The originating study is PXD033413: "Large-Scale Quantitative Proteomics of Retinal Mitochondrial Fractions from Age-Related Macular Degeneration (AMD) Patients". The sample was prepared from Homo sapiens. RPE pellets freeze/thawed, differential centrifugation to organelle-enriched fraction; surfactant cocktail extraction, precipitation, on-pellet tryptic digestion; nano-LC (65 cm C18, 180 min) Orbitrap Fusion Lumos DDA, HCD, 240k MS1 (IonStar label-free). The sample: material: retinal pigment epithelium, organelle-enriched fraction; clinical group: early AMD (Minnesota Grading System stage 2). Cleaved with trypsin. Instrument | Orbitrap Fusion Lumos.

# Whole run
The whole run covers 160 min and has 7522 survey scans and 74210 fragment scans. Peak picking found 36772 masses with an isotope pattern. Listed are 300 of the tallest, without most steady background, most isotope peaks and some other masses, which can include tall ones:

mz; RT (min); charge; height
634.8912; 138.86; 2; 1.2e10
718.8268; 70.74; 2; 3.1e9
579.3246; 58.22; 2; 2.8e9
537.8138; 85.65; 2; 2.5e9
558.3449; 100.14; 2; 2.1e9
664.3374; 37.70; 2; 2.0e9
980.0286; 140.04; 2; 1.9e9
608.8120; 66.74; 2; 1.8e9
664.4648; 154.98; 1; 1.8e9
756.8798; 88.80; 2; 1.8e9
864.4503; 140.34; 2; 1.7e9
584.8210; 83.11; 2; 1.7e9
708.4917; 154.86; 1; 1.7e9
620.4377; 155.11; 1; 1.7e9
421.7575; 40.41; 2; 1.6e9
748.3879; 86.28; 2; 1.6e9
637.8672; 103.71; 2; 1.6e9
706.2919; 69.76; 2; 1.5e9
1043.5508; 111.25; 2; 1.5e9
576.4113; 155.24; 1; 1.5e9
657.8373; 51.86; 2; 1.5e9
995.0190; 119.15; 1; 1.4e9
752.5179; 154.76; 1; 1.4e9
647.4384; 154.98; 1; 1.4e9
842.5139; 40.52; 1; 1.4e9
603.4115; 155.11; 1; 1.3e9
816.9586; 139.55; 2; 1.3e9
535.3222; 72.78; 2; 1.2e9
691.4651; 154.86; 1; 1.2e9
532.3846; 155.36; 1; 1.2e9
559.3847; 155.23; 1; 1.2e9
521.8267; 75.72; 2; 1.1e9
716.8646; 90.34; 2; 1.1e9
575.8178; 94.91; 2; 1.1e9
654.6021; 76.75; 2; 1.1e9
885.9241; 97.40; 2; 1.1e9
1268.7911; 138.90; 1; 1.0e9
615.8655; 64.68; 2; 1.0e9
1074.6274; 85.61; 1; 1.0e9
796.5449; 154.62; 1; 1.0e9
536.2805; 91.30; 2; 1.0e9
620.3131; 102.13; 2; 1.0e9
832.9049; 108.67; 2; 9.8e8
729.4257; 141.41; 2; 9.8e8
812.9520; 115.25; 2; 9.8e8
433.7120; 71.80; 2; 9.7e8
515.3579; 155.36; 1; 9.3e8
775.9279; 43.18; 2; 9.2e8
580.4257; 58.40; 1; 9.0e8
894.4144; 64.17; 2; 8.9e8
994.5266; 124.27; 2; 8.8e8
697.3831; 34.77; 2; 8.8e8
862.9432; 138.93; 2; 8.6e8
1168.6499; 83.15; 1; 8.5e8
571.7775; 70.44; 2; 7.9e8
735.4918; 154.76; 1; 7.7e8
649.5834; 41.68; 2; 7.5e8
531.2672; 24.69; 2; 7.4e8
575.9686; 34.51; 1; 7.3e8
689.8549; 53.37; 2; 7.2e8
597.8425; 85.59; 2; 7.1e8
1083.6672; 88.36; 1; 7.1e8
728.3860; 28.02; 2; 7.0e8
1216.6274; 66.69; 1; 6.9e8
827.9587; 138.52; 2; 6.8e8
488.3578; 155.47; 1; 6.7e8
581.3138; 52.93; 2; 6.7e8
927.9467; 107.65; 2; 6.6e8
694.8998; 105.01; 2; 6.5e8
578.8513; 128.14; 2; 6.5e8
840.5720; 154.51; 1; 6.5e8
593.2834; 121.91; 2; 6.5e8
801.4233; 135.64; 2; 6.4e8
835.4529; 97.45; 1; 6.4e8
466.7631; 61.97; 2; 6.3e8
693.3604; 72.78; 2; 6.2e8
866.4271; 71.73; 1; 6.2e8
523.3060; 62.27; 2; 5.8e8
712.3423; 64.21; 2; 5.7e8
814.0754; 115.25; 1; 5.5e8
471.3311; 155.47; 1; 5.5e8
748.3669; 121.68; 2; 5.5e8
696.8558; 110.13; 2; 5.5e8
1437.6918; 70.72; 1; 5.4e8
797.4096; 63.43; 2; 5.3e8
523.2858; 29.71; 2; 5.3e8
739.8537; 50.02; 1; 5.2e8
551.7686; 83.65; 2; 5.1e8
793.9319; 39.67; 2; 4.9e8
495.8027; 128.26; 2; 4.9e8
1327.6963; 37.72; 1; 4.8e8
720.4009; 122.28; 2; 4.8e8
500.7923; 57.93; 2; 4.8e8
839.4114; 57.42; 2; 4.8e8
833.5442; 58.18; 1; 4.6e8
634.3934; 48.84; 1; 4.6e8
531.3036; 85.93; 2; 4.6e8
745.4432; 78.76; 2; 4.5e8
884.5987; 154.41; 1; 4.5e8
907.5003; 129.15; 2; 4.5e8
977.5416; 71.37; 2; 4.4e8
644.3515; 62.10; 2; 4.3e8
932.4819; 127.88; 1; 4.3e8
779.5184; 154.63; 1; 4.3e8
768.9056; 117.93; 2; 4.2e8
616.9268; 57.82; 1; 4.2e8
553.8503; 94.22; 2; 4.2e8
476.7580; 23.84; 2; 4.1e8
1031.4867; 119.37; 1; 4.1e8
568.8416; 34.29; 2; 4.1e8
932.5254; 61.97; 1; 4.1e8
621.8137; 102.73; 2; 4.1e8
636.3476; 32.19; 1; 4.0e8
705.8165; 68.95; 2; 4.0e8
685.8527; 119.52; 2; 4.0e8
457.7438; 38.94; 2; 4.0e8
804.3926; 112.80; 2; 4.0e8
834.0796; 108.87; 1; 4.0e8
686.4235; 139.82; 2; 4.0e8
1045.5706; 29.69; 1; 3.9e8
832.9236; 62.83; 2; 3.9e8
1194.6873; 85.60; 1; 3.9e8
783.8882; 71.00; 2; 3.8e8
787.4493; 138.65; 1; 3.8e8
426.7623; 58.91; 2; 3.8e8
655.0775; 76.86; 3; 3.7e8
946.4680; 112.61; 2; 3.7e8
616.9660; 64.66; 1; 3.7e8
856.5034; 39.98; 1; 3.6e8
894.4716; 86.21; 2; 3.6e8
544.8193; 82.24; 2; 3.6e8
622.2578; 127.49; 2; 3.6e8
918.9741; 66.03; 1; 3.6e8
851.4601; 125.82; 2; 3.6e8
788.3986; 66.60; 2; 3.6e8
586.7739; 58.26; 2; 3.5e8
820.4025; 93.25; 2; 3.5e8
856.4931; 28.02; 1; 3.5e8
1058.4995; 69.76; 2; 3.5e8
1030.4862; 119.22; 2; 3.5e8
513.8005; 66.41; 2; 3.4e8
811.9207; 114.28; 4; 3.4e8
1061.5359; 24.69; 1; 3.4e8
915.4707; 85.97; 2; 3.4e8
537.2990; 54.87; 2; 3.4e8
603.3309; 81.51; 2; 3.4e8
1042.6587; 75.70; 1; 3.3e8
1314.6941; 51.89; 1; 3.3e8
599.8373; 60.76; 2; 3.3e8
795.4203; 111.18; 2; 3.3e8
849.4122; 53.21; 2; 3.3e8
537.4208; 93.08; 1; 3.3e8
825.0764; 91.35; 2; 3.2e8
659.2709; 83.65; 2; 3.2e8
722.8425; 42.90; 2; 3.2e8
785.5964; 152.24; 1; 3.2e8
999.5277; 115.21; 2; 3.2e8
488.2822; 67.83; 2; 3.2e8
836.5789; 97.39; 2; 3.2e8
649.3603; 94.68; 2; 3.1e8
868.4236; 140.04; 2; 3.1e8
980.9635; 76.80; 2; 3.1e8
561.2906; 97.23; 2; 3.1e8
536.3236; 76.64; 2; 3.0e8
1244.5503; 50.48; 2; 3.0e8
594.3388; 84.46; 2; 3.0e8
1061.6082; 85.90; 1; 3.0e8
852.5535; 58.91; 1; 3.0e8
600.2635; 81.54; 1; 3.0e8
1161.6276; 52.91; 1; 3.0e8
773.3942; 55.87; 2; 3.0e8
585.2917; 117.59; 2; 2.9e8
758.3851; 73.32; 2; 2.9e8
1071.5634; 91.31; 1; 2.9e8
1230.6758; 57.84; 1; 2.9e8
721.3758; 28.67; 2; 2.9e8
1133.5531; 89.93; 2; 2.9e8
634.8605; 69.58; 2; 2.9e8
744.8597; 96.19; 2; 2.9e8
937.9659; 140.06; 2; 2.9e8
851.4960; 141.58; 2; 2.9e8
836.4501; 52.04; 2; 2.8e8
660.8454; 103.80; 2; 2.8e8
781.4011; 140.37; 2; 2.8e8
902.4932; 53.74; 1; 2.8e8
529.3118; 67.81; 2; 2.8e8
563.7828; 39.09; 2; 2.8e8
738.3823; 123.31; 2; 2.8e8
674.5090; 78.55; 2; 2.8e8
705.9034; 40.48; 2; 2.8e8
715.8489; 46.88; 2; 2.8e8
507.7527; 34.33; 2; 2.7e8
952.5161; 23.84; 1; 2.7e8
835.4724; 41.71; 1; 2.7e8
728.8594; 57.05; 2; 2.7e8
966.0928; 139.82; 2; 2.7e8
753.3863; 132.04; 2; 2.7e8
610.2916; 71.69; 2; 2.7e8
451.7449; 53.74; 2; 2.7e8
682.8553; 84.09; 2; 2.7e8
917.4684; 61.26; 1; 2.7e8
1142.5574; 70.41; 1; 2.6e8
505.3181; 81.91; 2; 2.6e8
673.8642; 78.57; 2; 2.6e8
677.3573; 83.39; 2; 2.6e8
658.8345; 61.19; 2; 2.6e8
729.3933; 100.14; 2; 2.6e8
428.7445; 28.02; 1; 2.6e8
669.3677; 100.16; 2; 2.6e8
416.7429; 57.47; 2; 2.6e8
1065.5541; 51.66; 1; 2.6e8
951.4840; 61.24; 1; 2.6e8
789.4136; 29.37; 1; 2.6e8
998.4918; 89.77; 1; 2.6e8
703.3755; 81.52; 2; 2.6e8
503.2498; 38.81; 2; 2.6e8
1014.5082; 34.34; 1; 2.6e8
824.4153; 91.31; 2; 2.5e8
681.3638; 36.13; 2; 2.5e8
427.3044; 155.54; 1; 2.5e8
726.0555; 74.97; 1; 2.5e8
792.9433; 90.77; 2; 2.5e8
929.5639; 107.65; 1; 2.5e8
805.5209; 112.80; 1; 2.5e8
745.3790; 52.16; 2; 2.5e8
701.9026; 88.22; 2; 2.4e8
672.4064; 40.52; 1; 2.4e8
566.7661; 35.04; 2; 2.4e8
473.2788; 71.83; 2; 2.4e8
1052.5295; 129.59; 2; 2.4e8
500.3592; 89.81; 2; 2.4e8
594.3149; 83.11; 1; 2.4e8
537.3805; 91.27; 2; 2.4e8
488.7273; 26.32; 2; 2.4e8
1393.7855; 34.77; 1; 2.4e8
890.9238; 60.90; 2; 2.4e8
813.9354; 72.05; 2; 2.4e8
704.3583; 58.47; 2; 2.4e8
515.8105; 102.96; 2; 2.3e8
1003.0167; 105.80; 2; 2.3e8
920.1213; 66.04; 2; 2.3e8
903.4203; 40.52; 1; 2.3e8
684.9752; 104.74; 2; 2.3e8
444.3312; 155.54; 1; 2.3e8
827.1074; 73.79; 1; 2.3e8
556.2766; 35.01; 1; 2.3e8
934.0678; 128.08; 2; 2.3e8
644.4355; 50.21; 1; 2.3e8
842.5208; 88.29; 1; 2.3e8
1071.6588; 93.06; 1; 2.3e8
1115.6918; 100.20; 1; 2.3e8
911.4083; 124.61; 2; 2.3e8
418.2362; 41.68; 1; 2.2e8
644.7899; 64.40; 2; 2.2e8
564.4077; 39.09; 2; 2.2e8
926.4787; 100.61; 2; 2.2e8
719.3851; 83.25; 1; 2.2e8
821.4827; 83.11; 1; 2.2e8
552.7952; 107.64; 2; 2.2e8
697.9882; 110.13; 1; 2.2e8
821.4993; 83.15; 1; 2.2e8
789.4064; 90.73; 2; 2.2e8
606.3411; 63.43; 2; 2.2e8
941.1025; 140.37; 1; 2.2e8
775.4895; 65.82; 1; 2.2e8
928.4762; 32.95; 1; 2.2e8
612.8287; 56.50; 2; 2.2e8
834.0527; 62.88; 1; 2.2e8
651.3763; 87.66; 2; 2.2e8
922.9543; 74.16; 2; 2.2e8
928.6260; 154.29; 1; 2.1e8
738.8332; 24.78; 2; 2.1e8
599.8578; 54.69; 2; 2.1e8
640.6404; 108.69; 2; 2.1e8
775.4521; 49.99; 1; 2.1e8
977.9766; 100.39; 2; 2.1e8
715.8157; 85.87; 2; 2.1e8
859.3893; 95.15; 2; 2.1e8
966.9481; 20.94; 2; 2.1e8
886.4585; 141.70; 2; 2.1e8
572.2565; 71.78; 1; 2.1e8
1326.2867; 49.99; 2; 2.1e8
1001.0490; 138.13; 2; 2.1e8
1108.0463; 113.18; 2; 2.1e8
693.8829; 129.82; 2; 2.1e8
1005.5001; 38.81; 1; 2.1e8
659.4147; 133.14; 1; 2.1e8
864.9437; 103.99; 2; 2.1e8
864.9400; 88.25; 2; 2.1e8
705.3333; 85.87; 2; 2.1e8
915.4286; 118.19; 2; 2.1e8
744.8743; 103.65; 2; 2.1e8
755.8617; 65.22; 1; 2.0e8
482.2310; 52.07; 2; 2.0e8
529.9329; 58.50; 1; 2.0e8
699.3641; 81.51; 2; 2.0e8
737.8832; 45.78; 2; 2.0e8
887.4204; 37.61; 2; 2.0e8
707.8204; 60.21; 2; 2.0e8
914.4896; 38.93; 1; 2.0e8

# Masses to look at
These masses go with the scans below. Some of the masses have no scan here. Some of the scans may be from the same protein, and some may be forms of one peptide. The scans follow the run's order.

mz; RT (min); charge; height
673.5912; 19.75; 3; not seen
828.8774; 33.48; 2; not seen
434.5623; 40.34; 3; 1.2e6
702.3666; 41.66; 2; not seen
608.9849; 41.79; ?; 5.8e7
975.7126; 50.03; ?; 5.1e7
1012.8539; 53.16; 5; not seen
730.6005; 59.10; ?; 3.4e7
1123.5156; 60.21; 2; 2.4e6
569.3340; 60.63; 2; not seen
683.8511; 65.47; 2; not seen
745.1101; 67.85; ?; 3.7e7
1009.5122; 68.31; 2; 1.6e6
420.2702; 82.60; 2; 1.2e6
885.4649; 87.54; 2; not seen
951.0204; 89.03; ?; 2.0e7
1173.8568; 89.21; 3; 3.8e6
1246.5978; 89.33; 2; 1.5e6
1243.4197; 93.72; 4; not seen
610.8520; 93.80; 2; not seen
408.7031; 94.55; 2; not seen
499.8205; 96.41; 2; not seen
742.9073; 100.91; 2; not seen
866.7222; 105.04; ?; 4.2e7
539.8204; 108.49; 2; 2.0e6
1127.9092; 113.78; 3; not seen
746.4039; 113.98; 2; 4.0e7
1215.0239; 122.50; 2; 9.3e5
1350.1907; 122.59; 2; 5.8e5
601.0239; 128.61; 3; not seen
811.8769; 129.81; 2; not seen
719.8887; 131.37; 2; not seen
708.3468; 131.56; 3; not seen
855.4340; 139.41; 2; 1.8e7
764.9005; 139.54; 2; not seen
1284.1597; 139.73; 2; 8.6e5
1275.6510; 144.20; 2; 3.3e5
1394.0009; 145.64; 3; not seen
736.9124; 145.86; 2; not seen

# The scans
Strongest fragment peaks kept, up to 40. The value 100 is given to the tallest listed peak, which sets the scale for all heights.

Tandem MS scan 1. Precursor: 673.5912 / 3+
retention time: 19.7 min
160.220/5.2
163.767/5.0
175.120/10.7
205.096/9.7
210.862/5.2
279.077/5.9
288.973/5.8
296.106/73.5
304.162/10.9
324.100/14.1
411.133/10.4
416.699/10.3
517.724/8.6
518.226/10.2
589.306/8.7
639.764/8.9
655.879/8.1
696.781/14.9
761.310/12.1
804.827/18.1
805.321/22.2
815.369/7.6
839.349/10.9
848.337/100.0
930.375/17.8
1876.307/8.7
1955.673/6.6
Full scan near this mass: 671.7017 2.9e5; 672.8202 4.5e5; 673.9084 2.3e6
Fragment matches: -
Likeliest peptide: no reliable match

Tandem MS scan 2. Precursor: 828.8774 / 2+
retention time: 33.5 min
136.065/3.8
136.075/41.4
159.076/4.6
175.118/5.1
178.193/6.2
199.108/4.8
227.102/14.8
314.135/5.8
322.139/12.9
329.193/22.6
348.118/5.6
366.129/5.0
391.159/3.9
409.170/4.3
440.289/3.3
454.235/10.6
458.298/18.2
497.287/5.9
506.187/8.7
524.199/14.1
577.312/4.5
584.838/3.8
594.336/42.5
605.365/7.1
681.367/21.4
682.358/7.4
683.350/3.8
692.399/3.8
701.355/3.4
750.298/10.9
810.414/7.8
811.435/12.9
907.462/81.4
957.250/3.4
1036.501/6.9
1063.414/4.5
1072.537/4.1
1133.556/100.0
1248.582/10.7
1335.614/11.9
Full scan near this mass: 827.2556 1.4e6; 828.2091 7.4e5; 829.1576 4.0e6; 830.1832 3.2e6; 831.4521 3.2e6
Fragment matches: 136.08 -> imm. Y, 159.08 -> b2, 175.12 -> y1, 199.11 -> internal PE-CO, 227.10 -> internal PE, 314.14 -> internal PES, 322.14 -> b3, 329.19 -> y3, 348.12 -> internal YSD-H2O, 366.13 -> internal YSD, 391.16 -> b4-H2O, 409.17 -> b4, 454.24 -> y9^2, 497.29 -> y5, 506.19 -> b5-H2O, 524.20 -> b5, 577.31 -> y6-NH3, 594.34 -> y6, 681.37 -> y7, 750.30 -> b7, 810.41 -> y8, 907.46 -> y9, 1036.50 -> y10, 1063.41 -> b10, 1133.56 -> y11, 1248.58 -> y12, 1335.61 -> y13
Likeliest peptide: TGYSDPEPESPPAPGR 0.99
Protein: Lipase maturation factor 1 (LMF1, Q96S06)

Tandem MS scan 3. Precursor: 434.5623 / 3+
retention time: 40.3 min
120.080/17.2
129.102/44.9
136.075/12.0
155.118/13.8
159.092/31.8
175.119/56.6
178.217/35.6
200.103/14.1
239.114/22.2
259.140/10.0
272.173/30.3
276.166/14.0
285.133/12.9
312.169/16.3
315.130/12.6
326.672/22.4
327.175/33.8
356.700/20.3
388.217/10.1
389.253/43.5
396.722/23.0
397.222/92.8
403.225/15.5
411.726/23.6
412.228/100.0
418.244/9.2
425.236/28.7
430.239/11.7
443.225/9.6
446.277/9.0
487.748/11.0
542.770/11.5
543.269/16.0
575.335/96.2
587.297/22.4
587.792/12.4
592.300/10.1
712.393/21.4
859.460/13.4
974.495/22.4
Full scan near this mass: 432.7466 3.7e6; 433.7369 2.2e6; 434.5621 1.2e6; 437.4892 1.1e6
Fragment matches: 120.08 -> imm. F, 159.09 -> imm. W, 175.12 -> y1, 200.10 -> internal AQ, 259.14 -> y2-NH3, 276.17 -> y2, 315.13 -> internal AQD, 356.70 -> y5^2, 389.25 -> y3, 430.24 -> y6^2, 443.23 -> b4, 487.75 -> y7^2, 542.77 -> y8-H2O^2, 543.27 -> y8-NH3^2, 575.34 -> y4, 587.30 -> y9^2, 712.39 -> y5, 859.46 -> y6, 974.50 -> y7
Likeliest peptide: KAQDFHWLTR 0.99
Protein: 2-hydroxyacyl-CoA lyase 1 (HACL1, Q9UJ83)

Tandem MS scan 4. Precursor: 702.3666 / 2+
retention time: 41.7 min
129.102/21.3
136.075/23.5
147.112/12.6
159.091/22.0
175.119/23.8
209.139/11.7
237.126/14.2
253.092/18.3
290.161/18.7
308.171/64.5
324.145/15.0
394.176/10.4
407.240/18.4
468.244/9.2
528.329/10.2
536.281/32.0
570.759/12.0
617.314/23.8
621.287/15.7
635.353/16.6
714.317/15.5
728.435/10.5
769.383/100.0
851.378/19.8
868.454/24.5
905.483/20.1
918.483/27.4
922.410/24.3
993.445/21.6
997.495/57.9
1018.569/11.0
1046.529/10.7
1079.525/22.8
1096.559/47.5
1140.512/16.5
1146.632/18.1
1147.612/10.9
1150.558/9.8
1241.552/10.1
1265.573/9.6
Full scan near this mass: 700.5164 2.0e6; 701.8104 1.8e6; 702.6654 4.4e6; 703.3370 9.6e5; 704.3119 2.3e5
Fragment matches: 175.12 -> y1, 290.16 -> b3-H2O, 308.17 -> b3, 407.24 -> b4, 536.28 -> b5, 617.31 -> y11^2, 635.35 -> b6, 769.38 -> y7, 868.45 -> y8, 997.50 -> y9, 1096.56 -> y10
Likeliest peptide: GIHVEVPPAEAER 0.99
Protein: Electron transfer flavoprotein subunit beta (ETFB, P38117)
Looks chimeric with: YTFAAHMDGTYK [z=2] - 147.11 -> y1, 468.24 -> y4, 922.41 -> y8, 993.45 -> y9, 1140.51 -> y10

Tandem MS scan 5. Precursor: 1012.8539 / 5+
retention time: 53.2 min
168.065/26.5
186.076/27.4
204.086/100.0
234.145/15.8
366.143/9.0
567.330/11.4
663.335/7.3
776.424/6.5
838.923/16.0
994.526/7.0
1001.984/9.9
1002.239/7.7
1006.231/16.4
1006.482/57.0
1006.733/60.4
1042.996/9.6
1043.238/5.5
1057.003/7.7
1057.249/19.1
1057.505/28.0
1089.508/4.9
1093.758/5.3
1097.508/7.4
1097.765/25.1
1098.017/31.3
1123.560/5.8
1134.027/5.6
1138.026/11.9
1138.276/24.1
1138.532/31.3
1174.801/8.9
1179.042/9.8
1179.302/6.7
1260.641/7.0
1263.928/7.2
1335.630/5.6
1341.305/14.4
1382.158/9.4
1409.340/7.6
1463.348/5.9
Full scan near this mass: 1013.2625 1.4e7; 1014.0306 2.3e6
Fragment matches: 168.07 -> HexNAc-2H2O, 186.08 -> HexNAc-H2O, 204.09 -> HexNAc, 234.15 -> y2, 366.14 -> HexHexNAc, 567.33 -> b5, 663.34 -> y6, 776.42 -> y7, 838.92 -> b15^2, 994.53 -> y9, 1006.23 -> Y1^4, 1006.48 -> Y1^4 M+1, 1006.73 -> Y1^4 M+2, 1057.00 -> Y2^4, 1057.25 -> Y2^4 M+1, 1057.51 -> Y2^4 M+2, 1097.51 -> Y3^4, 1097.77 -> Y3^4 M+1, 1098.02 -> Y3^4 M+2, 1123.56 -> y10, 1138.03 -> Y4^4, 1138.28 -> Y4^4 M+1, 1138.53 -> Y4^4 M+2, 1260.64 -> y11, 1341.31 -> Y1^3
Likeliest peptide: VVRPDSELGERPPEDNQSFQYDHEAFLGKEDSK, glycosylated (about 1241 Da of glycan, composition uncertain) 0.90
Protein: Reticulocalbin-1 (RCN1, Q15293)

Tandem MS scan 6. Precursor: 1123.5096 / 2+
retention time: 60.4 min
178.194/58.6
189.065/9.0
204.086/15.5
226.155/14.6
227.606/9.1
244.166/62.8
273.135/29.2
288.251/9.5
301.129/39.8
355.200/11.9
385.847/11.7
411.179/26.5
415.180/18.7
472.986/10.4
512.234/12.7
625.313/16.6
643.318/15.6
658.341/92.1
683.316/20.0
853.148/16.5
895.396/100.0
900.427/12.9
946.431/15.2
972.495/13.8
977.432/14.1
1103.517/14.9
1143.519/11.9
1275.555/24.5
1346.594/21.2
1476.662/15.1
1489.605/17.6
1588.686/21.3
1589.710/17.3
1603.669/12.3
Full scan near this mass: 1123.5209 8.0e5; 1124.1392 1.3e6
Fragment matches: 226.16 -> y2-H2O, 244.17 -> y2, 273.14 -> a2, 301.13 -> b2, 355.20 -> y3-H2O, 411.18 -> b3-H2O, 415.18 -> internal PSTE, 512.23 -> b4-H2O, 625.31 -> b5-H2O, 643.32 -> b5, 658.34 -> y6, 900.43 -> b7, 1103.52 -> y9, 1143.52 -> b10, 1275.56 -> y11, 1346.59 -> y12, 1489.61 -> b12, 1588.69 -> b13
Likeliest peptide: HYQTIQEAGDWC[Carbamidomethyl]VPSTEPK 0.90
Protein: [Pyruvate dehydrogenase (acetyl-transferring)] kinase isozyme 2, mitochondrial (PDK2, Q15119)

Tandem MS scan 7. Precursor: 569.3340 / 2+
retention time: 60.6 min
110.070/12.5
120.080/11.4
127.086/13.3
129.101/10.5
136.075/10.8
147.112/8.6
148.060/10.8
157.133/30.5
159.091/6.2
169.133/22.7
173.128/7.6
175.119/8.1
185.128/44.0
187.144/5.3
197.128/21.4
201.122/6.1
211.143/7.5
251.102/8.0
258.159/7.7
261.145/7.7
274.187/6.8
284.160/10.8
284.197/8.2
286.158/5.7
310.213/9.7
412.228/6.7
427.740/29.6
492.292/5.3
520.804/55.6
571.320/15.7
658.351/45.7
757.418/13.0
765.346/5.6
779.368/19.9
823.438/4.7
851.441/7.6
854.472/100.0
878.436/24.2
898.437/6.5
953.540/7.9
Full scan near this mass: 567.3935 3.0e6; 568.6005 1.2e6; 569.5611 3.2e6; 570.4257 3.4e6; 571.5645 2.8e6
Fragment matches: 157.13 -> a2, 169.13 -> internal VP-CO, 175.12 -> y1, 185.13 -> b2, 197.13 -> internal VP, 274.19 -> y2, 284.16 -> internal PVS, 284.20 -> b3, 310.21 -> internal IVP, 427.74 -> y8^2, 571.32 -> y5, 658.35 -> y6, 757.42 -> y7, 854.47 -> y8, 953.54 -> y9
Likeliest peptide: AIVPVSPAEVR 0.99
Protein: Inositol 1,4,5-trisphosphate-gated calcium channel ITPR1 (ITPR1, Q14643)

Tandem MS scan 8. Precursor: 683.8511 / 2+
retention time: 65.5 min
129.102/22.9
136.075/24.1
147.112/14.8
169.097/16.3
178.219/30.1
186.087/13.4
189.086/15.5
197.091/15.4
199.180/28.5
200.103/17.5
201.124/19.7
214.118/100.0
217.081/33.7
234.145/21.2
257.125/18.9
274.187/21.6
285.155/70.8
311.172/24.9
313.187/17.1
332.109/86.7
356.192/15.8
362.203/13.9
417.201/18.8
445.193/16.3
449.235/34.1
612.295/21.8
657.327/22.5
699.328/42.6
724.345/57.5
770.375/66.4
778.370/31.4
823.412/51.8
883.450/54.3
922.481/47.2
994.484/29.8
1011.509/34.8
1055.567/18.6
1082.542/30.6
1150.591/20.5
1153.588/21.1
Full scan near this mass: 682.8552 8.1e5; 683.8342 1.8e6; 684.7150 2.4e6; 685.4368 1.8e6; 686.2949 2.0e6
Fragment matches: 129.10 -> y1-H2O, 136.08 -> imm. Y, 147.11 -> y1, 186.09 -> internal NA, 197.09 -> b2-NH3, 200.10 -> internal AQ, 214.12 -> b2, 234.15 -> y2, 257.13 -> internal NAA, 285.16 -> b3, 313.19 -> internal AQL, 356.19 -> b4, 362.20 -> y3, 449.24 -> y4, 612.30 -> y5, 699.33 -> y6, 883.45 -> y8, 994.48 -> y9-NH3, 1011.51 -> y9, 1082.54 -> y10, 1153.59 -> y11
Likeliest peptide: VNAAQLASYSQSK 0.99
Protein: Mitochondrial 2-oxoglutarate/malate carrier protein (SLC25A11, Q02978)

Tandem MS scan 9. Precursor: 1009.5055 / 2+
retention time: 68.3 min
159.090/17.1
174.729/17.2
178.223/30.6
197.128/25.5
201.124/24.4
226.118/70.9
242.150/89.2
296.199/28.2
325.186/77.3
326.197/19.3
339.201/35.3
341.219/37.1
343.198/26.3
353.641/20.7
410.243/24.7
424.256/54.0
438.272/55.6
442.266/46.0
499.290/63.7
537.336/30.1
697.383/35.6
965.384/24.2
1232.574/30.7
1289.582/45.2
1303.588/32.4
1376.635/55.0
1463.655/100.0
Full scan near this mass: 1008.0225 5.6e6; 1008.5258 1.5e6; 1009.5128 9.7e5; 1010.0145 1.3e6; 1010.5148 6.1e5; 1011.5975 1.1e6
Fragment matches: 201.12 -> internal VT, 226.12 -> internal PQ, 242.15 -> b3, 339.20 -> internal PQL, 341.22 -> b4, 410.24 -> internal PQLA, 424.26 -> b5-H2O, 442.27 -> b5, 499.29 -> y5, 537.34 -> b6-H2O, 697.38 -> y7, 1232.57 -> y11, 1289.58 -> y12, 1303.59 -> b13-H2O, 1376.64 -> y13, 1463.66 -> y14
Likeliest peptide: GAIVTISSGSC[Carbamidomethyl]C[Carbamidomethyl]KPTPQLAA 0.90
Protein: Inactive hydroxysteroid dehydrogenase-like protein 1 (HSDL1, Q3SXM5)

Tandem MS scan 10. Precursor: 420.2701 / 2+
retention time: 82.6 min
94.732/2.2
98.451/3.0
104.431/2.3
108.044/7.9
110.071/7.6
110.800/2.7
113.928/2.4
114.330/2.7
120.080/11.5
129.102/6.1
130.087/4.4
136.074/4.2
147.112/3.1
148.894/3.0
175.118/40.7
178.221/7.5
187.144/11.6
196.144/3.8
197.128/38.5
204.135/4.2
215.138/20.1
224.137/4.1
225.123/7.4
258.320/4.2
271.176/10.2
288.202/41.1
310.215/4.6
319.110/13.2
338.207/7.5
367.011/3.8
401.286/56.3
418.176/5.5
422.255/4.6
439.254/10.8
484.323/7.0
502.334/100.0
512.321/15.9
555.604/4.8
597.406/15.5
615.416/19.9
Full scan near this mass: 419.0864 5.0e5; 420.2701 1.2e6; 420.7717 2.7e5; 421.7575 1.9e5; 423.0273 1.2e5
Fragment matches: 175.12 -> y1, 187.14 -> internal LT-CO, 197.13 -> a2, 215.14 -> internal LT, 225.12 -> b2, 271.18 -> y2-NH3, 288.20 -> y2, 310.22 -> a3, 338.21 -> b3, 401.29 -> y3, 439.25 -> b4, 484.32 -> y4-H2O, 502.33 -> y4, 597.41 -> y5-H2O, 615.42 -> y5
Likeliest peptide: [Gln->pyro-Glu]-QLLTLLR 0.99
Protein: Putative uncharacterized protein CXorf42 (NKAPP1, Q8N9T2)

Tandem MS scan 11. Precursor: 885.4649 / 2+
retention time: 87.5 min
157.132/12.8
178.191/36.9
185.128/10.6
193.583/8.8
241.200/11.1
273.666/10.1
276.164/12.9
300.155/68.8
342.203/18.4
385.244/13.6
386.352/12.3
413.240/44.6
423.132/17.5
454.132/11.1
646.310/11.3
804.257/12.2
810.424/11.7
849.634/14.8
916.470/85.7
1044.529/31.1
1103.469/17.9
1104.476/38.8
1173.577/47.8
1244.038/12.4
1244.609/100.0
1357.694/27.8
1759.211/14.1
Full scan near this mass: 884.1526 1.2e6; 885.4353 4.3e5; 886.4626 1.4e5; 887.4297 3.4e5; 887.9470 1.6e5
Fragment matches: 157.13 -> a2, 185.13 -> b2, 276.16 -> y2, 300.16 -> b3, 342.20 -> internal IDL, 385.24 -> a4, 413.24 -> b4, 916.47 -> y8, 1044.53 -> y9, 1173.58 -> y10, 1244.61 -> y11, 1357.69 -> y12
Likeliest peptide: AIDLIAEQPVSEVETR 0.99
Protein: NADH dehydrogenase [ubiquinone] iron-sulfur protein 6, mitochondrial (NDUFS6, O75380)

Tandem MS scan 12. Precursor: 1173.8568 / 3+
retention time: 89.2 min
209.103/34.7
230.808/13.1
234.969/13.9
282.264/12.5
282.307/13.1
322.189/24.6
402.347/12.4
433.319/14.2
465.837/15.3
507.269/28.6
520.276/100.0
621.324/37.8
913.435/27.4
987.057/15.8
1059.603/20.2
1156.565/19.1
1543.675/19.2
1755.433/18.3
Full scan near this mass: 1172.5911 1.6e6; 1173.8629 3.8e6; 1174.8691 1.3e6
Fragment matches: 209.10 -> b2, 322.19 -> b3, 507.27 -> b5, 520.28 -> y4, 621.32 -> y5, 913.44 -> y7
Likeliest peptide: AHIANPSGASTEC[Carbamidomethyl]FVTDNADGTYQVEYTPFEK 0.60; none of these 0.40
Protein: Filamin-B (FLNB, O75369), if the peptide is right

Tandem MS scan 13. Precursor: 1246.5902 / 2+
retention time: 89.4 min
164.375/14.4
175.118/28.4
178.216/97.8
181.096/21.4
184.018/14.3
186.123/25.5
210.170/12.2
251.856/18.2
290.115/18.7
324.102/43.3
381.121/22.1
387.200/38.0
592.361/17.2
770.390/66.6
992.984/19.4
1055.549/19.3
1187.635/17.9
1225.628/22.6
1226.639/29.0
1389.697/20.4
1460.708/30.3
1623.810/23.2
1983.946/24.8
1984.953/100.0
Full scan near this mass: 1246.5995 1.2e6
Fragment matches: -
Likeliest peptide: no reliable match

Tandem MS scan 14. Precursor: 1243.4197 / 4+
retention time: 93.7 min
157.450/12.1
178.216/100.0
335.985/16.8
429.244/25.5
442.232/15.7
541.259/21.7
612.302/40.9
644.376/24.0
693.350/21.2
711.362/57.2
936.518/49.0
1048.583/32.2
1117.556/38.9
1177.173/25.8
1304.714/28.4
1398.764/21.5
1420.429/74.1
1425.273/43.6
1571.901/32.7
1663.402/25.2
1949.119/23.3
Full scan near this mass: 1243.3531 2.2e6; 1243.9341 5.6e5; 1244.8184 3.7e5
Fragment matches: -
Likeliest peptide: no confident match

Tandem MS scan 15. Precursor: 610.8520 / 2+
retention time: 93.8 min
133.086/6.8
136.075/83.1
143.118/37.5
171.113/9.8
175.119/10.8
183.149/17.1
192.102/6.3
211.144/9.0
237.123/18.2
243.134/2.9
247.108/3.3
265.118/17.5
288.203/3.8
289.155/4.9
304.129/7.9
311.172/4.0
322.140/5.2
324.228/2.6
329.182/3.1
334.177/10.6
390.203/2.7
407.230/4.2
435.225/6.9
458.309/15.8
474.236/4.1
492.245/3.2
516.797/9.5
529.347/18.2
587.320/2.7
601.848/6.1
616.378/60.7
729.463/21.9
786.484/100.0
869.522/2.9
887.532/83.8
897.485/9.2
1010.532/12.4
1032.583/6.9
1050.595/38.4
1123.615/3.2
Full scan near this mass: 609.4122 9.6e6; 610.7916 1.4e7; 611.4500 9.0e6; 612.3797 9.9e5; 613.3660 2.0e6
Fragment matches: 136.08 -> imm. Y, 143.12 -> a2, 171.11 -> b2, 175.12 -> y1, 237.12 -> internal YT-CO, 247.11 -> internal YT-H2O, 265.12 -> internal YT, 288.20 -> y2, 304.13 -> internal YTG-H2O, 322.14 -> internal YTG, 329.18 -> internal GLSA, 334.18 -> b3, 407.23 -> a4, 435.23 -> b4, 458.31 -> y4, 474.24 -> b5-H2O, 492.25 -> b5, 516.80 -> y10-H2O^2, 529.35 -> y5, 587.32 -> b6-H2O, 601.85 -> p-H2O^2, 616.38 -> y6, 729.46 -> y7, 786.48 -> y8, 869.52 -> y9-H2O, 887.53 -> y9, 1032.58 -> y10-H2O, 1050.60 -> y10
Likeliest peptide: GIYTGLSAGLLR 0.99
Protein: Mitochondrial 2-oxoglutarate/malate carrier protein (SLC25A11, Q02978)

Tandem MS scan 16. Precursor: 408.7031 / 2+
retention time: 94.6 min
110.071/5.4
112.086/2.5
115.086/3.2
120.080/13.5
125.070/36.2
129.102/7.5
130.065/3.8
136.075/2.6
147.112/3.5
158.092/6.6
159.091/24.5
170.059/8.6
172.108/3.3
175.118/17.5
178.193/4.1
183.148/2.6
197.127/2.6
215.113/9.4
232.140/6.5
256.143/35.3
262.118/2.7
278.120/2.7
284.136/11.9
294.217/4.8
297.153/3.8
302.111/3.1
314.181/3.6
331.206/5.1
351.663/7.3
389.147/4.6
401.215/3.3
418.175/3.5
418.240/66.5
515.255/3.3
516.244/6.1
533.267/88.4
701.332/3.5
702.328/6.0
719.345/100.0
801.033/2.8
Fragment matches: 112.09 -> imm. R-NH3, 158.09 -> y1-NH3, 159.09 -> imm. W, 175.12 -> y1, 215.11 -> y2-NH3, 232.14 -> y2, 256.14 -> a2, 284.14 -> b2, 302.11 -> internal WD, 314.18 -> y3-NH3, 331.21 -> y3, 351.66 -> y6-NH3^2, 389.15 -> internal WDS, 401.22 -> y4-NH3, 418.24 -> y4, 515.26 -> y5-H2O, 516.24 -> y5-NH3, 533.27 -> y5, 701.33 -> y6-H2O, 719.35 -> y6
Likeliest peptide: PWDSVGR 0.99
Protein: Hydroxymethylglutaryl-CoA synthase, mitochondrial (HMGCS2, P54868)

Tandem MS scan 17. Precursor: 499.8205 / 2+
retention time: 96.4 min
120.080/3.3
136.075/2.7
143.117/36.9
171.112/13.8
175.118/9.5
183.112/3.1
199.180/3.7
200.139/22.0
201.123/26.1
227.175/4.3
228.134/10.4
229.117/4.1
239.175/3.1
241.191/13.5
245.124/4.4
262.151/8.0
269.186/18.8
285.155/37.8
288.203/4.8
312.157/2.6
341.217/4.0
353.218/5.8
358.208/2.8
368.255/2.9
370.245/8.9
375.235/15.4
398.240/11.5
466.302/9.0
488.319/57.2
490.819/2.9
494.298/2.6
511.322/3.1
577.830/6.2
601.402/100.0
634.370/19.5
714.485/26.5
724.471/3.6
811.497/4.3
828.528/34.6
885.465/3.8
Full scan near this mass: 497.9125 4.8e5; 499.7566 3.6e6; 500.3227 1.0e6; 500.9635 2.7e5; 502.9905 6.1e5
Fragment matches: 143.12 -> a2, 171.11 -> b2, 175.12 -> y1, 183.11 -> internal IS-H2O, 199.18 -> internal II-CO, 200.14 -> internal LN-CO, 201.12 -> internal IS, 227.18 -> internal II, 228.13 -> internal LN, 245.12 -> y2-NH3, 262.15 -> y2, 285.16 -> b3, 341.22 -> internal LNI, 358.21 -> y3-NH3, 370.25 -> a4, 375.24 -> y3, 398.24 -> b4, 488.32 -> y4, 490.82 -> p-H2O^2, 494.30 -> b5-NH3, 511.32 -> b5, 601.40 -> y5, 714.49 -> y6, 811.50 -> y7-NH3, 828.53 -> y7
Likeliest peptide: GLNIILISR 0.99
Protein: Inactive hydroxysteroid dehydrogenase-like protein 1 (HSDL1, Q3SXM5)

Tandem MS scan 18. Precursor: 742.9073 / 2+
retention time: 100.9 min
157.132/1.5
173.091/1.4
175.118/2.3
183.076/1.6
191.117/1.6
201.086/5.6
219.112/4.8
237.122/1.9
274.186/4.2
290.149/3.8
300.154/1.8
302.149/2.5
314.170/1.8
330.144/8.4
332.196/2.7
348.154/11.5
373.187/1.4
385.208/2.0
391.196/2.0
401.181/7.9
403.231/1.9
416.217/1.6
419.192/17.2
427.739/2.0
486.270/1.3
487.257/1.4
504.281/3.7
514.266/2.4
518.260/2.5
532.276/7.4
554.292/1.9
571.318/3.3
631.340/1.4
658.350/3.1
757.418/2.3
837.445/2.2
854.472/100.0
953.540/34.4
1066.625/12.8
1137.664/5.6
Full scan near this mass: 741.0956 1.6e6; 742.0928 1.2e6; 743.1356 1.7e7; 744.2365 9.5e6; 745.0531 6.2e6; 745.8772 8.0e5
Against scan 7, the neutral mass is about 347.15 Da heavier. Shared peaks include scan 7's y1, y2, y5, y6, y7, y8, y8^2 and y9. Moved by the same mass: scan 7's b2 to 532.28 (b5 here), b3 to 631.34 (b6 here).
Fragment matches: 173.09 -> a2, 175.12 -> y1, 183.08 -> b2-H2O, 191.12 -> internal AF-CO, 201.09 -> b2, 219.11 -> internal AF, 274.19 -> y2, 290.15 -> internal AFA, 300.15 -> internal AEV, 330.14 -> b3-H2O, 332.20 -> internal FAI, 348.15 -> b3, 391.20 -> a4, 401.18 -> b4-H2O, 403.23 -> y3, 419.19 -> b4, 427.74 -> y8^2, 504.28 -> a5, 514.27 -> b5-H2O, 532.28 -> b5, 554.29 -> y5-NH3, 571.32 -> y5, 631.34 -> b6, 658.35 -> y6, 757.42 -> y7, 837.45 -> y8-NH3, 854.47 -> y8, 953.54 -> y9, 1066.63 -> y10, 1137.66 -> y11
Likeliest peptide: EAFAIVPVSPAEVR 0.99
Protein: Inositol 1,4,5-trisphosphate-gated calcium channel ITPR1 (ITPR1, Q14643)

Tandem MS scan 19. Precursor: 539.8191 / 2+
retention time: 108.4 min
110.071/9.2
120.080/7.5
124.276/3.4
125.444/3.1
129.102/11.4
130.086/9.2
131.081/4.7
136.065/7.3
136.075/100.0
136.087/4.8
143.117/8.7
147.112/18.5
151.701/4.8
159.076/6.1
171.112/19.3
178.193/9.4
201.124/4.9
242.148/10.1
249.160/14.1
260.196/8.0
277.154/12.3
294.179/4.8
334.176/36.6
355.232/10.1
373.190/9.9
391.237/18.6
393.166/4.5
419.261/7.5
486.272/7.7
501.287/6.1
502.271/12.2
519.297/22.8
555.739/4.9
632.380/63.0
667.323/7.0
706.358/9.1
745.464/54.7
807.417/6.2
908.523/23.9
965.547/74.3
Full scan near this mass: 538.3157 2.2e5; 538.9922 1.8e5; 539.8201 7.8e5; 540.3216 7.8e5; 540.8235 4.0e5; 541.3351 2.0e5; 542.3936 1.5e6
Fragment matches: 129.10 -> y1-H2O, 130.09 -> y1-NH3, 136.08 -> imm. Y, 143.12 -> a2, 147.11 -> y1, 171.11 -> b2, 242.15 -> internal IQ, 249.16 -> internal YL-CO, 260.20 -> y2, 277.15 -> internal YL, 334.18 -> b3, 355.23 -> internal LIQ, 373.19 -> internal IQM, 391.24 -> y3, 486.27 -> internal LIQM, 501.29 -> y4-H2O, 502.27 -> y4-NH3, 519.30 -> y4, 632.38 -> y5, 745.46 -> y6, 908.52 -> y7, 965.55 -> y8
Likeliest peptide: LGYLIQMLK 0.99
Protein: Ectonucleotide pyrophosphatase/phosphodiesterase family member 5 (ENPP5, Q9UJA9)

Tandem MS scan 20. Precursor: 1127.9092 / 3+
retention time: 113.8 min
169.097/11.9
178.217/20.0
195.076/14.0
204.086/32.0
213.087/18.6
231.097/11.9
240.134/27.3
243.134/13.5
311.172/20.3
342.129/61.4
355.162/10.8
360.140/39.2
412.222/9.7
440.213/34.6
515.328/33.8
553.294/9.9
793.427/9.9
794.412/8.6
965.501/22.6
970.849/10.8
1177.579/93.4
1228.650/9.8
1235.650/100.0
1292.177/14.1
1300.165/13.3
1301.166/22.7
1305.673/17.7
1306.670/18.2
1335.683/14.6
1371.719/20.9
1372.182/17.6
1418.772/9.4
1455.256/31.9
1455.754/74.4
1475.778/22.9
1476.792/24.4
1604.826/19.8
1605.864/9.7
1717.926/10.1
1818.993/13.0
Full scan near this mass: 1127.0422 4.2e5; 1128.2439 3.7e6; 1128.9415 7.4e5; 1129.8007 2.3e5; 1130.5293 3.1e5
Fragment matches: 169.10 -> internal PA, 213.09 -> b2-H2O, 231.10 -> b2, 240.13 -> internal PAA, 243.13 -> internal EL, 311.17 -> internal PAAA, 342.13 -> b3-H2O, 355.16 -> internal AEPG, 360.14 -> b3, 440.21 -> internal PAAAE, 515.33 -> y4, 965.50 -> y8, 1177.58 -> y10, 1235.65 -> y23^2, 1300.17 -> y24^2, 1305.67 -> y11, 1306.67 -> y11 M+1, 1335.68 -> y25^2, 1455.26 -> y28^2, 1455.75 -> y28^2 M+1, 1475.78 -> y13, 1476.79 -> y13 M+1
Likeliest peptide: ETELPAAAEPGAENALTLQGLKPDTAYDLQVR 0.90
Protein: Receptor-type tyrosine-protein phosphatase S (PTPRS, Q13332)

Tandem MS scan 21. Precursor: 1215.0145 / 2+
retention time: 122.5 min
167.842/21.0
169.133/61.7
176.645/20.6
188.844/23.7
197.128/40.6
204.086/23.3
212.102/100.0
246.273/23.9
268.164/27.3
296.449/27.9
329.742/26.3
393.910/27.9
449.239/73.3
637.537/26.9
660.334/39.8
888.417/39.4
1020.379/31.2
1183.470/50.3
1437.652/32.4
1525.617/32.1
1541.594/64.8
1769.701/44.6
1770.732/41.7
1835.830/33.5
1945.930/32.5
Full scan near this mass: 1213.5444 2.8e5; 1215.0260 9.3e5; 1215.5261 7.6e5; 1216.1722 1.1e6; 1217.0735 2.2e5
Fragment matches: 268.16 -> internal PVA, 449.24 -> y4, 660.33 -> y6, 888.42 -> y8, 1020.38 -> b8, 1183.47 -> b9, 1541.59 -> b12, 1769.70 -> b14
Likeliest peptide: DLTC[Carbamidomethyl]MDFHYETQPMPNPVAY 0.90
Protein: Lipase maturation factor 1 (LMF1, Q96S06)

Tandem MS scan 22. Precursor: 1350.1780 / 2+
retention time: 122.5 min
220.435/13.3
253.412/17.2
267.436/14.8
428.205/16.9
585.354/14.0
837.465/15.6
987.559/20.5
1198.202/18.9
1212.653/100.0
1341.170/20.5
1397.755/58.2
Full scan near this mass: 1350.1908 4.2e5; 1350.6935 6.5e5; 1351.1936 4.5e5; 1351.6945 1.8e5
Fragment matches: 987.56 -> y8, 1212.65 -> y10, 1341.17 -> p-H2O^2, 1397.76 -> y12
Likeliest peptide: EGDALELTC[Carbamidomethyl]EAIGKPQPVMVTWVR 0.60; none of these 0.40
Protein: Cell adhesion molecule 1 (CADM1, Q9BY67), if the peptide is right

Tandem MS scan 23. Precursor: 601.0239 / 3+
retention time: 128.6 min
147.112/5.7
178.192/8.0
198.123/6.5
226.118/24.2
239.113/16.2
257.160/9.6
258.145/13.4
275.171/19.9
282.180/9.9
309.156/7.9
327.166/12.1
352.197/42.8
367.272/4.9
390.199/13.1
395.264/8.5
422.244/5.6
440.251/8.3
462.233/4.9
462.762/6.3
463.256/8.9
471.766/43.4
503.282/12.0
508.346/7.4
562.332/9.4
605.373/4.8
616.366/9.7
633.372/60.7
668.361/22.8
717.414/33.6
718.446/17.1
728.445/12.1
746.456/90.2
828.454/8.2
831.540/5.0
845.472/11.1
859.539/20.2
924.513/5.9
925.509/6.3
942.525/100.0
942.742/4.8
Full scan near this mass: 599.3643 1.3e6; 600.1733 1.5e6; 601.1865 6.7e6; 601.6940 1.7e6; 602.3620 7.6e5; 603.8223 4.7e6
Fragment matches: 147.11 -> y1, 198.12 -> internal PQ-CO, 226.12 -> internal PQ, 239.11 -> b2, 257.16 -> y2-H2O, 258.15 -> y2-NH3, 275.17 -> y2, 282.18 -> internal PLA, 309.16 -> internal PQT-H2O, 327.17 -> internal PQT, 352.20 -> b3, 390.20 -> y3, 395.26 -> internal LPLA, 440.25 -> internal LPQT, 462.76 -> y8-H2O^2, 463.26 -> y8-NH3^2, 471.77 -> y8^2, 503.28 -> y4, 508.35 -> internal PLALL, 562.33 -> b5, 605.37 -> a6, 616.37 -> y5, 633.37 -> b6, 668.36 -> internal PQTLLD, 717.41 -> y6, 728.45 -> b7-H2O, 746.46 -> b7, 831.54 -> a8, 845.47 -> y7, 859.54 -> b8, 924.51 -> y8-H2O, 925.51 -> y8-H2O M+1, 942.53 -> y8
Likeliest peptide: THLPLALLPQTLLDQK 0.99
Protein: Sulfotransferase 1A1 (SULT1A1, P50225) (or a close relative)

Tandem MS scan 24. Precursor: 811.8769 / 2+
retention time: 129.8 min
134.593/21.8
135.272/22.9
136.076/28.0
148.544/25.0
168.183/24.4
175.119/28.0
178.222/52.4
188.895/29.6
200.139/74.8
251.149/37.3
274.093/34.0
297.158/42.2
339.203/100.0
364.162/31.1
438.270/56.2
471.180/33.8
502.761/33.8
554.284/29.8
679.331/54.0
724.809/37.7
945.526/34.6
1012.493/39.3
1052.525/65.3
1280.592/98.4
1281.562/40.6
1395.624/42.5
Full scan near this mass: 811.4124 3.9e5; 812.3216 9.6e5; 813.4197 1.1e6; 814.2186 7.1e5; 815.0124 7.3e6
Fragment matches: 175.12 -> y1, 200.14 -> a2, 679.33 -> y5, 1280.59 -> y10, 1395.62 -> y11
Likeliest peptide: NLDGPNFWWGNFR 0.90
Protein: UDP-GalNAc:beta-1,3-N-acetylgalactosaminyltransferase 2 (B3GALNT2, Q8NCR0)

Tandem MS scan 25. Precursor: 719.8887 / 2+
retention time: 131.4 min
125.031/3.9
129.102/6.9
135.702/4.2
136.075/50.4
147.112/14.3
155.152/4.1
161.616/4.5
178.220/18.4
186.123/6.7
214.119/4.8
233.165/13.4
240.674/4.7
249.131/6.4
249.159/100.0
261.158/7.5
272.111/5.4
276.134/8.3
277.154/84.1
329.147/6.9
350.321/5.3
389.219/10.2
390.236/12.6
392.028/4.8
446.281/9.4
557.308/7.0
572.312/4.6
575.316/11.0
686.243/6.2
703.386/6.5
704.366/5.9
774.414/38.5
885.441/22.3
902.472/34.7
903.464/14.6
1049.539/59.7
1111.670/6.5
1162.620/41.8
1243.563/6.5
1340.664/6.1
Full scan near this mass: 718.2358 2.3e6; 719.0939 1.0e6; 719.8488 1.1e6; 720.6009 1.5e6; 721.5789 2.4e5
Fragment matches: 129.10 -> y1-H2O, 136.08 -> imm. Y, 147.11 -> y1, 233.17 -> internal LF-CO, 249.16 -> a2, 261.16 -> internal LF, 276.13 -> internal FQ, 277.15 -> b2, 329.15 -> internal AQE, 389.22 -> internal LFQ, 390.24 -> b3, 446.28 -> y3, 557.31 -> y4-H2O, 575.32 -> y4, 703.39 -> y5, 774.41 -> y6, 885.44 -> y7-NH3, 902.47 -> y7, 1049.54 -> y8, 1162.62 -> y9
Likeliest peptide: LYLFQAQEWLK 0.99
Protein: Integral membrane protein GPR180 (GPR180, Q86V85)

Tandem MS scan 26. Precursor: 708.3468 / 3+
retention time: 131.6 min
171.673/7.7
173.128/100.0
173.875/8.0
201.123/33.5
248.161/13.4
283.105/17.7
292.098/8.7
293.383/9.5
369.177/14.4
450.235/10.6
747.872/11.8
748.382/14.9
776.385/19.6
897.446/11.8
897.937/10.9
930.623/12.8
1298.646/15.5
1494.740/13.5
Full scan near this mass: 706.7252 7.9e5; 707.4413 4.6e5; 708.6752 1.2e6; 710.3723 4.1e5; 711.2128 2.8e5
Fragment matches: 173.13 -> a2, 201.12 -> b2, 248.16 -> y2, 369.18 -> b4-H2O, 747.87 -> y12^2, 776.39 -> y13^2, 897.45 -> y17^2, 1298.65 -> y10, 1494.74 -> y12
Likeliest peptide: SLEGGGAGPVDYHLLMMFTK 0.90
Protein: Xyloside xylosyltransferase 1 (XXYLT1, Q8NBI6)

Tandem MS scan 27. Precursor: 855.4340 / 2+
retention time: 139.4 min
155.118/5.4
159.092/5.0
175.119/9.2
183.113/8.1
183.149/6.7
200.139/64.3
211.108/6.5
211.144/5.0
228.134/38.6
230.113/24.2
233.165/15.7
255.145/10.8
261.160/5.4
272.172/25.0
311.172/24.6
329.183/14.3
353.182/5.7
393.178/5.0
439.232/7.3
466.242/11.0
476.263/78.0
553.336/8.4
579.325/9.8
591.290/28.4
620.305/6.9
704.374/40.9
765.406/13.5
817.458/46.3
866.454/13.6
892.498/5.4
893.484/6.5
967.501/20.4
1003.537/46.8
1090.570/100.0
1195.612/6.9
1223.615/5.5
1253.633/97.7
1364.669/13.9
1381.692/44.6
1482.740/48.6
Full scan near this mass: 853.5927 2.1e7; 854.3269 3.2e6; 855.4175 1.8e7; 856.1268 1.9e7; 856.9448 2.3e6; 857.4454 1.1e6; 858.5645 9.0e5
Fragment matches: 159.09 -> imm. W, 175.12 -> y1, 200.14 -> a2, 211.11 -> b2-NH3, 228.13 -> b2, 230.11 -> internal TQ, 255.15 -> y2-NH3, 272.17 -> y2, 311.17 -> b3-H2O, 329.18 -> b3, 393.18 -> internal TQY, 439.23 -> b4-H2O, 476.26 -> y4, 591.29 -> y5, 620.31 -> b5, 704.37 -> y6, 817.46 -> y7, 1003.54 -> y8, 1090.57 -> y9, 1253.63 -> y10, 1364.67 -> y11-NH3, 1381.69 -> y11, 1482.74 -> y12
Likeliest peptide: NLTQYSWLLDGFPR 0.99
Protein: GTP:AMP phosphotransferase AK3, mitochondrial (AK3, Q9UIJ7)

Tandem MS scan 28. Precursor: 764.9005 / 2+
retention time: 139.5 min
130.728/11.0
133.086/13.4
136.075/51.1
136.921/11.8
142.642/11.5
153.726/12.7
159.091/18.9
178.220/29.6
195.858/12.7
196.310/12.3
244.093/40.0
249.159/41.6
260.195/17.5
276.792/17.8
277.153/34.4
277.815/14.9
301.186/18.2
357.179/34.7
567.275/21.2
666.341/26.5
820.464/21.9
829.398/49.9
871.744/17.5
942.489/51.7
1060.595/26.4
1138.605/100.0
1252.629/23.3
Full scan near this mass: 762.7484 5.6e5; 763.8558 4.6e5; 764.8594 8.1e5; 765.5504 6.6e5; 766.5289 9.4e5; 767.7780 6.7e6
Fragment matches: 136.08 -> imm. Y, 249.16 -> a2, 277.15 -> b2, 567.28 -> y4, 666.34 -> y5, 829.40 -> y6, 942.49 -> y7, 1138.61 -> y9, 1252.63 -> y10
Likeliest peptide: IYNPVIYVFMNR 0.99
Protein: Medium-wave-sensitive opsin 2 (OPN1MW2, P0DN77) (or a close relative)

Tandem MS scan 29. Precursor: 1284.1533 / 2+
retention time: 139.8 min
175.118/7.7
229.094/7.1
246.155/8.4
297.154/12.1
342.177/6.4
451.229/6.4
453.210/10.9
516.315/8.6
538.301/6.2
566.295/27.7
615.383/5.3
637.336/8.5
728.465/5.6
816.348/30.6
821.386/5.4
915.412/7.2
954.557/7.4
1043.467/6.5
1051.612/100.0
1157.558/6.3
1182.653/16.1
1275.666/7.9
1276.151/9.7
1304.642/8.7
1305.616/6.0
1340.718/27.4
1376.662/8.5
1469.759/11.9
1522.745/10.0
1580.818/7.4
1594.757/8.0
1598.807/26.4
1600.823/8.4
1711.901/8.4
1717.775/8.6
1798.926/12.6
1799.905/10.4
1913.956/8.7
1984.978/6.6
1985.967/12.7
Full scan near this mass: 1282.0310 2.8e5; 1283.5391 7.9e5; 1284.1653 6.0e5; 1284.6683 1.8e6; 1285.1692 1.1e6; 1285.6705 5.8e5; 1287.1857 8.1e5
Fragment matches: 175.12 -> y1, 229.09 -> internal NN, 342.18 -> internal LNN, 453.21 -> b4-NH3, 516.32 -> y4, 566.30 -> b5-NH3, 615.38 -> y5, 637.34 -> b6-NH3, 728.47 -> y6, 954.56 -> y8, 1051.61 -> y9, 1182.65 -> y10, 1340.72 -> y12, 1469.76 -> y13, 1580.82 -> y14-H2O, 1598.81 -> y14, 1711.90 -> y15, 1798.93 -> y16, 1913.96 -> y17, 1984.98 -> y18, 1985.97 -> y18 M+1
Likeliest peptide: QLNNLADSIEEGTMPPELVEVIR 0.99
Protein: Guanine nucleotide-binding protein G(t) subunit alpha-2 (GNAT2, P19087)

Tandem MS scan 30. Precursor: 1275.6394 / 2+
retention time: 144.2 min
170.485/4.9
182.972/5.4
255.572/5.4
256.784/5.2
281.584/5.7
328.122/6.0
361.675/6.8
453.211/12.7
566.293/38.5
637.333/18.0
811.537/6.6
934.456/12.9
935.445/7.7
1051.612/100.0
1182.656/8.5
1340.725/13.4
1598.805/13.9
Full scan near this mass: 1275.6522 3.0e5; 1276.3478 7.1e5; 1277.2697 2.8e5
Against scan 29, this peptide measures about 17.03 Da lighter. Shared peaks include that scan's y9, y10, y12 and y14.
Fragment matches: 453.21 -> b4, 566.29 -> b5, 637.33 -> b6, 934.46 -> b9-H2O, 935.45 -> b9-NH3, 1051.61 -> y9, 1182.66 -> y10, 1340.73 -> y12, 1598.81 -> y14
Likeliest peptide: [Gln->pyro-Glu]-QLNNLADSIEEGTMPPELVEVIR 0.90
Protein: Guanine nucleotide-binding protein G(t) subunit alpha-2 (GNAT2, P19087)

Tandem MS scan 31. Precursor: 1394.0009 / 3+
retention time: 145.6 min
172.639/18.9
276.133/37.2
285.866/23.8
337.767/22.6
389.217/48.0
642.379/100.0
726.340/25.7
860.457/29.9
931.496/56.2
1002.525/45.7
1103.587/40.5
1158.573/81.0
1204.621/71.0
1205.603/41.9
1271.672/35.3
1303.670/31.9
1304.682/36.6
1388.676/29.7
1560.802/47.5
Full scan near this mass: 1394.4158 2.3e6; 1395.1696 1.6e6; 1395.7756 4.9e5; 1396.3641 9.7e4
Fragment matches: 276.13 -> b2, 389.22 -> b3, 642.38 -> y6, 860.46 -> y8, 931.50 -> y9, 1002.53 -> y10, 1103.59 -> y11, 1204.62 -> y12, 1303.67 -> y13, 1304.68 -> y13 M+1, 1388.68 -> y26-NH3^2, 1560.80 -> y16
Likeliest peptide: QFLLDSGYFSDNILC[Carbamidomethyl]HFC[Carbamidomethyl]ASMISGLVTTAASMPVDIAK 0.90
Protein: Mitochondrial 2-oxoglutarate/malate carrier protein (SLC25A11, Q02978)

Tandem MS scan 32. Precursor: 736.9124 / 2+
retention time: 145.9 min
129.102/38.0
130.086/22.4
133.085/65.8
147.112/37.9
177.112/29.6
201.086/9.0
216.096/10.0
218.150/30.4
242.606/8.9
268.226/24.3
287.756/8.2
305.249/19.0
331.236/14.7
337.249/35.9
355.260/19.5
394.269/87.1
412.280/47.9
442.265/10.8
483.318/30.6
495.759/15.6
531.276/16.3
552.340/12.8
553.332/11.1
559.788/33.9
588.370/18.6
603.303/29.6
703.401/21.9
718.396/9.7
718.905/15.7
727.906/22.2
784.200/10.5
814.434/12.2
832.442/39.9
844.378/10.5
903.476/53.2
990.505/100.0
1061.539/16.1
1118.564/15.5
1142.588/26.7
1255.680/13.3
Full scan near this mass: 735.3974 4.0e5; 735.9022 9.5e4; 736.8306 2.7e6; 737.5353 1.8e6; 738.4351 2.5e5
Fragment matches: 129.10 -> y1-H2O, 130.09 -> y1-NH3, 147.11 -> y1, 201.09 -> internal AE, 216.10 -> internal SGA, 218.15 -> y2, 268.23 -> b1, 331.24 -> y3, 337.25 -> b2-H2O, 355.26 -> b2, 394.27 -> b3-H2O, 412.28 -> b3, 442.27 -> y4-H2O, 483.32 -> b4, 495.76 -> y9^2, 531.28 -> y10^2, 552.34 -> b5-H2O, 559.79 -> y11^2, 588.37 -> y5, 603.30 -> y12^2, 703.40 -> y6, 727.91 -> p-H2O^2, 814.43 -> y7-H2O, 832.44 -> y7, 903.48 -> y8, 990.51 -> y9, 1061.54 -> y10, 1118.56 -> y11, 1142.59 -> b10, 1255.68 -> b11
Likeliest peptide: [Myristoyl]-GSGASAEDKELAK 0.90
Protein: Guanine nucleotide-binding protein G(t) subunit alpha-2 (GNAT2, P19087)

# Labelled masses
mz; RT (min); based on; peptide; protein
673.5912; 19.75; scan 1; unknown; -
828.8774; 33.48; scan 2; TGYSDPEPESPPAPGR; LMF1
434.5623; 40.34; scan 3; KAQDFHWLTR; HACL1
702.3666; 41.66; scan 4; GIHVEVPPAEAER; ETFB
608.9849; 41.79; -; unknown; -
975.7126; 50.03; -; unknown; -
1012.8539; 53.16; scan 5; VVRPDSELGERPPEDNQSFQYDHEAFLGKEDSK carrying about 1241 Da of N-glycan of unsettled composition; RCN1
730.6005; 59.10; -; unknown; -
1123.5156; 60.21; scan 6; HYQTIQEAGDWC[Carbamidomethyl]VPSTEPK; PDK2
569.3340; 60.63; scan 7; AIVPVSPAEVR; ITPR1
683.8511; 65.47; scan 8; VNAAQLASYSQSK; SLC25A11
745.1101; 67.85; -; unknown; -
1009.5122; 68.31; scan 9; GAIVTISSGSC[Carbamidomethyl]C[Carbamidomethyl]KPTPQLAA; HSDL1
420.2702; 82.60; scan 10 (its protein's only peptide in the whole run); [Gln->pyro-Glu]-QLLTLLR; NKAPP1 (rests on one peptide)
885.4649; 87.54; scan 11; AIDLIAEQPVSEVETR; NDUFS6
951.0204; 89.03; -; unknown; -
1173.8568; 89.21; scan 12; AHIANPSGASTEC[Carbamidomethyl]FVTDNADGTYQVEYTPFEK (uncertain); FLNB, if the peptide is right
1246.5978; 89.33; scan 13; unknown; -
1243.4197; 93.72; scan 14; unknown; -
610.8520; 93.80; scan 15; GIYTGLSAGLLR; SLC25A11
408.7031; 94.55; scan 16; PWDSVGR; HMGCS2
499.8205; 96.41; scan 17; GLNIILISR; HSDL1
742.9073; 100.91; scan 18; EAFAIVPVSPAEVR; ITPR1
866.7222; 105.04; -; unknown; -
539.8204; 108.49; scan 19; LGYLIQMLK; ENPP5
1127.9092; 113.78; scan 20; ETELPAAAEPGAENALTLQGLKPDTAYDLQVR; PTPRS
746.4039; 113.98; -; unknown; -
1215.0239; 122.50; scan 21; DLTC[Carbamidomethyl]MDFHYETQPMPNPVAY; LMF1
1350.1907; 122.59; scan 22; EGDALELTC[Carbamidomethyl]EAIGKPQPVMVTWVR (uncertain); CADM1, if the peptide is right
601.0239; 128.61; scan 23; THLPLALLPQTLLDQK; SULT1A1 (or a close relative)
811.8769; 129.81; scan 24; NLDGPNFWWGNFR; B3GALNT2
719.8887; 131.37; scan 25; LYLFQAQEWLK; GPR180
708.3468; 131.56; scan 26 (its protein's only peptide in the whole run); SLEGGGAGPVDYHLLMMFTK; XXYLT1 (rests on one peptide)
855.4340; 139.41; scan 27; NLTQYSWLLDGFPR; AK3
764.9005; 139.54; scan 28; IYNPVIYVFMNR; OPN1MW2 (or a close relative)
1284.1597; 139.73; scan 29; QLNNLADSIEEGTMPPELVEVIR; GNAT2
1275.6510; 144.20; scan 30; [Gln->pyro-Glu]-QLNNLADSIEEGTMPPELVEVIR; GNAT2
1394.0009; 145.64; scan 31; QFLLDSGYFSDNILC[Carbamidomethyl]HFC[Carbamidomethyl]ASMISGLVTTAASMPVDIAK; SLC25A11
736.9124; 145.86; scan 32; [Myristoyl]-GSGASAEDKELAK; GNAT2

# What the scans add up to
- Scans 2 and 21: 2 peptides of Lipase maturation factor 1 (LMF1, Q96S06). These scans cover residues 20-35 and 234-253 of its 567 residues.
- Scans 7 and 18: 2 peptides of Inositol 1,4,5-trisphosphate-gated calcium channel ITPR1 (ITPR1, Q14643). These scans cover residues 428-441 of its 2758 residues.
- Scans 8, 15 and 31: 3 peptides of Mitochondrial 2-oxoglutarate/malate carrier protein (SLC25A11, Q02978). These scans cover residues 79-90 and 194-244 of its 314 residues.
- Scans 9 and 17: 2 peptides of Inactive hydroxysteroid dehydrogenase-like protein 1 (HSDL1, Q3SXM5). These scans cover residues 91-99 and 198-217 of its 330 residues.
- Scans 29, 30 and 32: 2 peptides of Guanine nucleotide-binding protein G(t) subunit alpha-2 (GNAT2, P19087). These scans cover residues 2-14 and 106-128 of its 354 residues.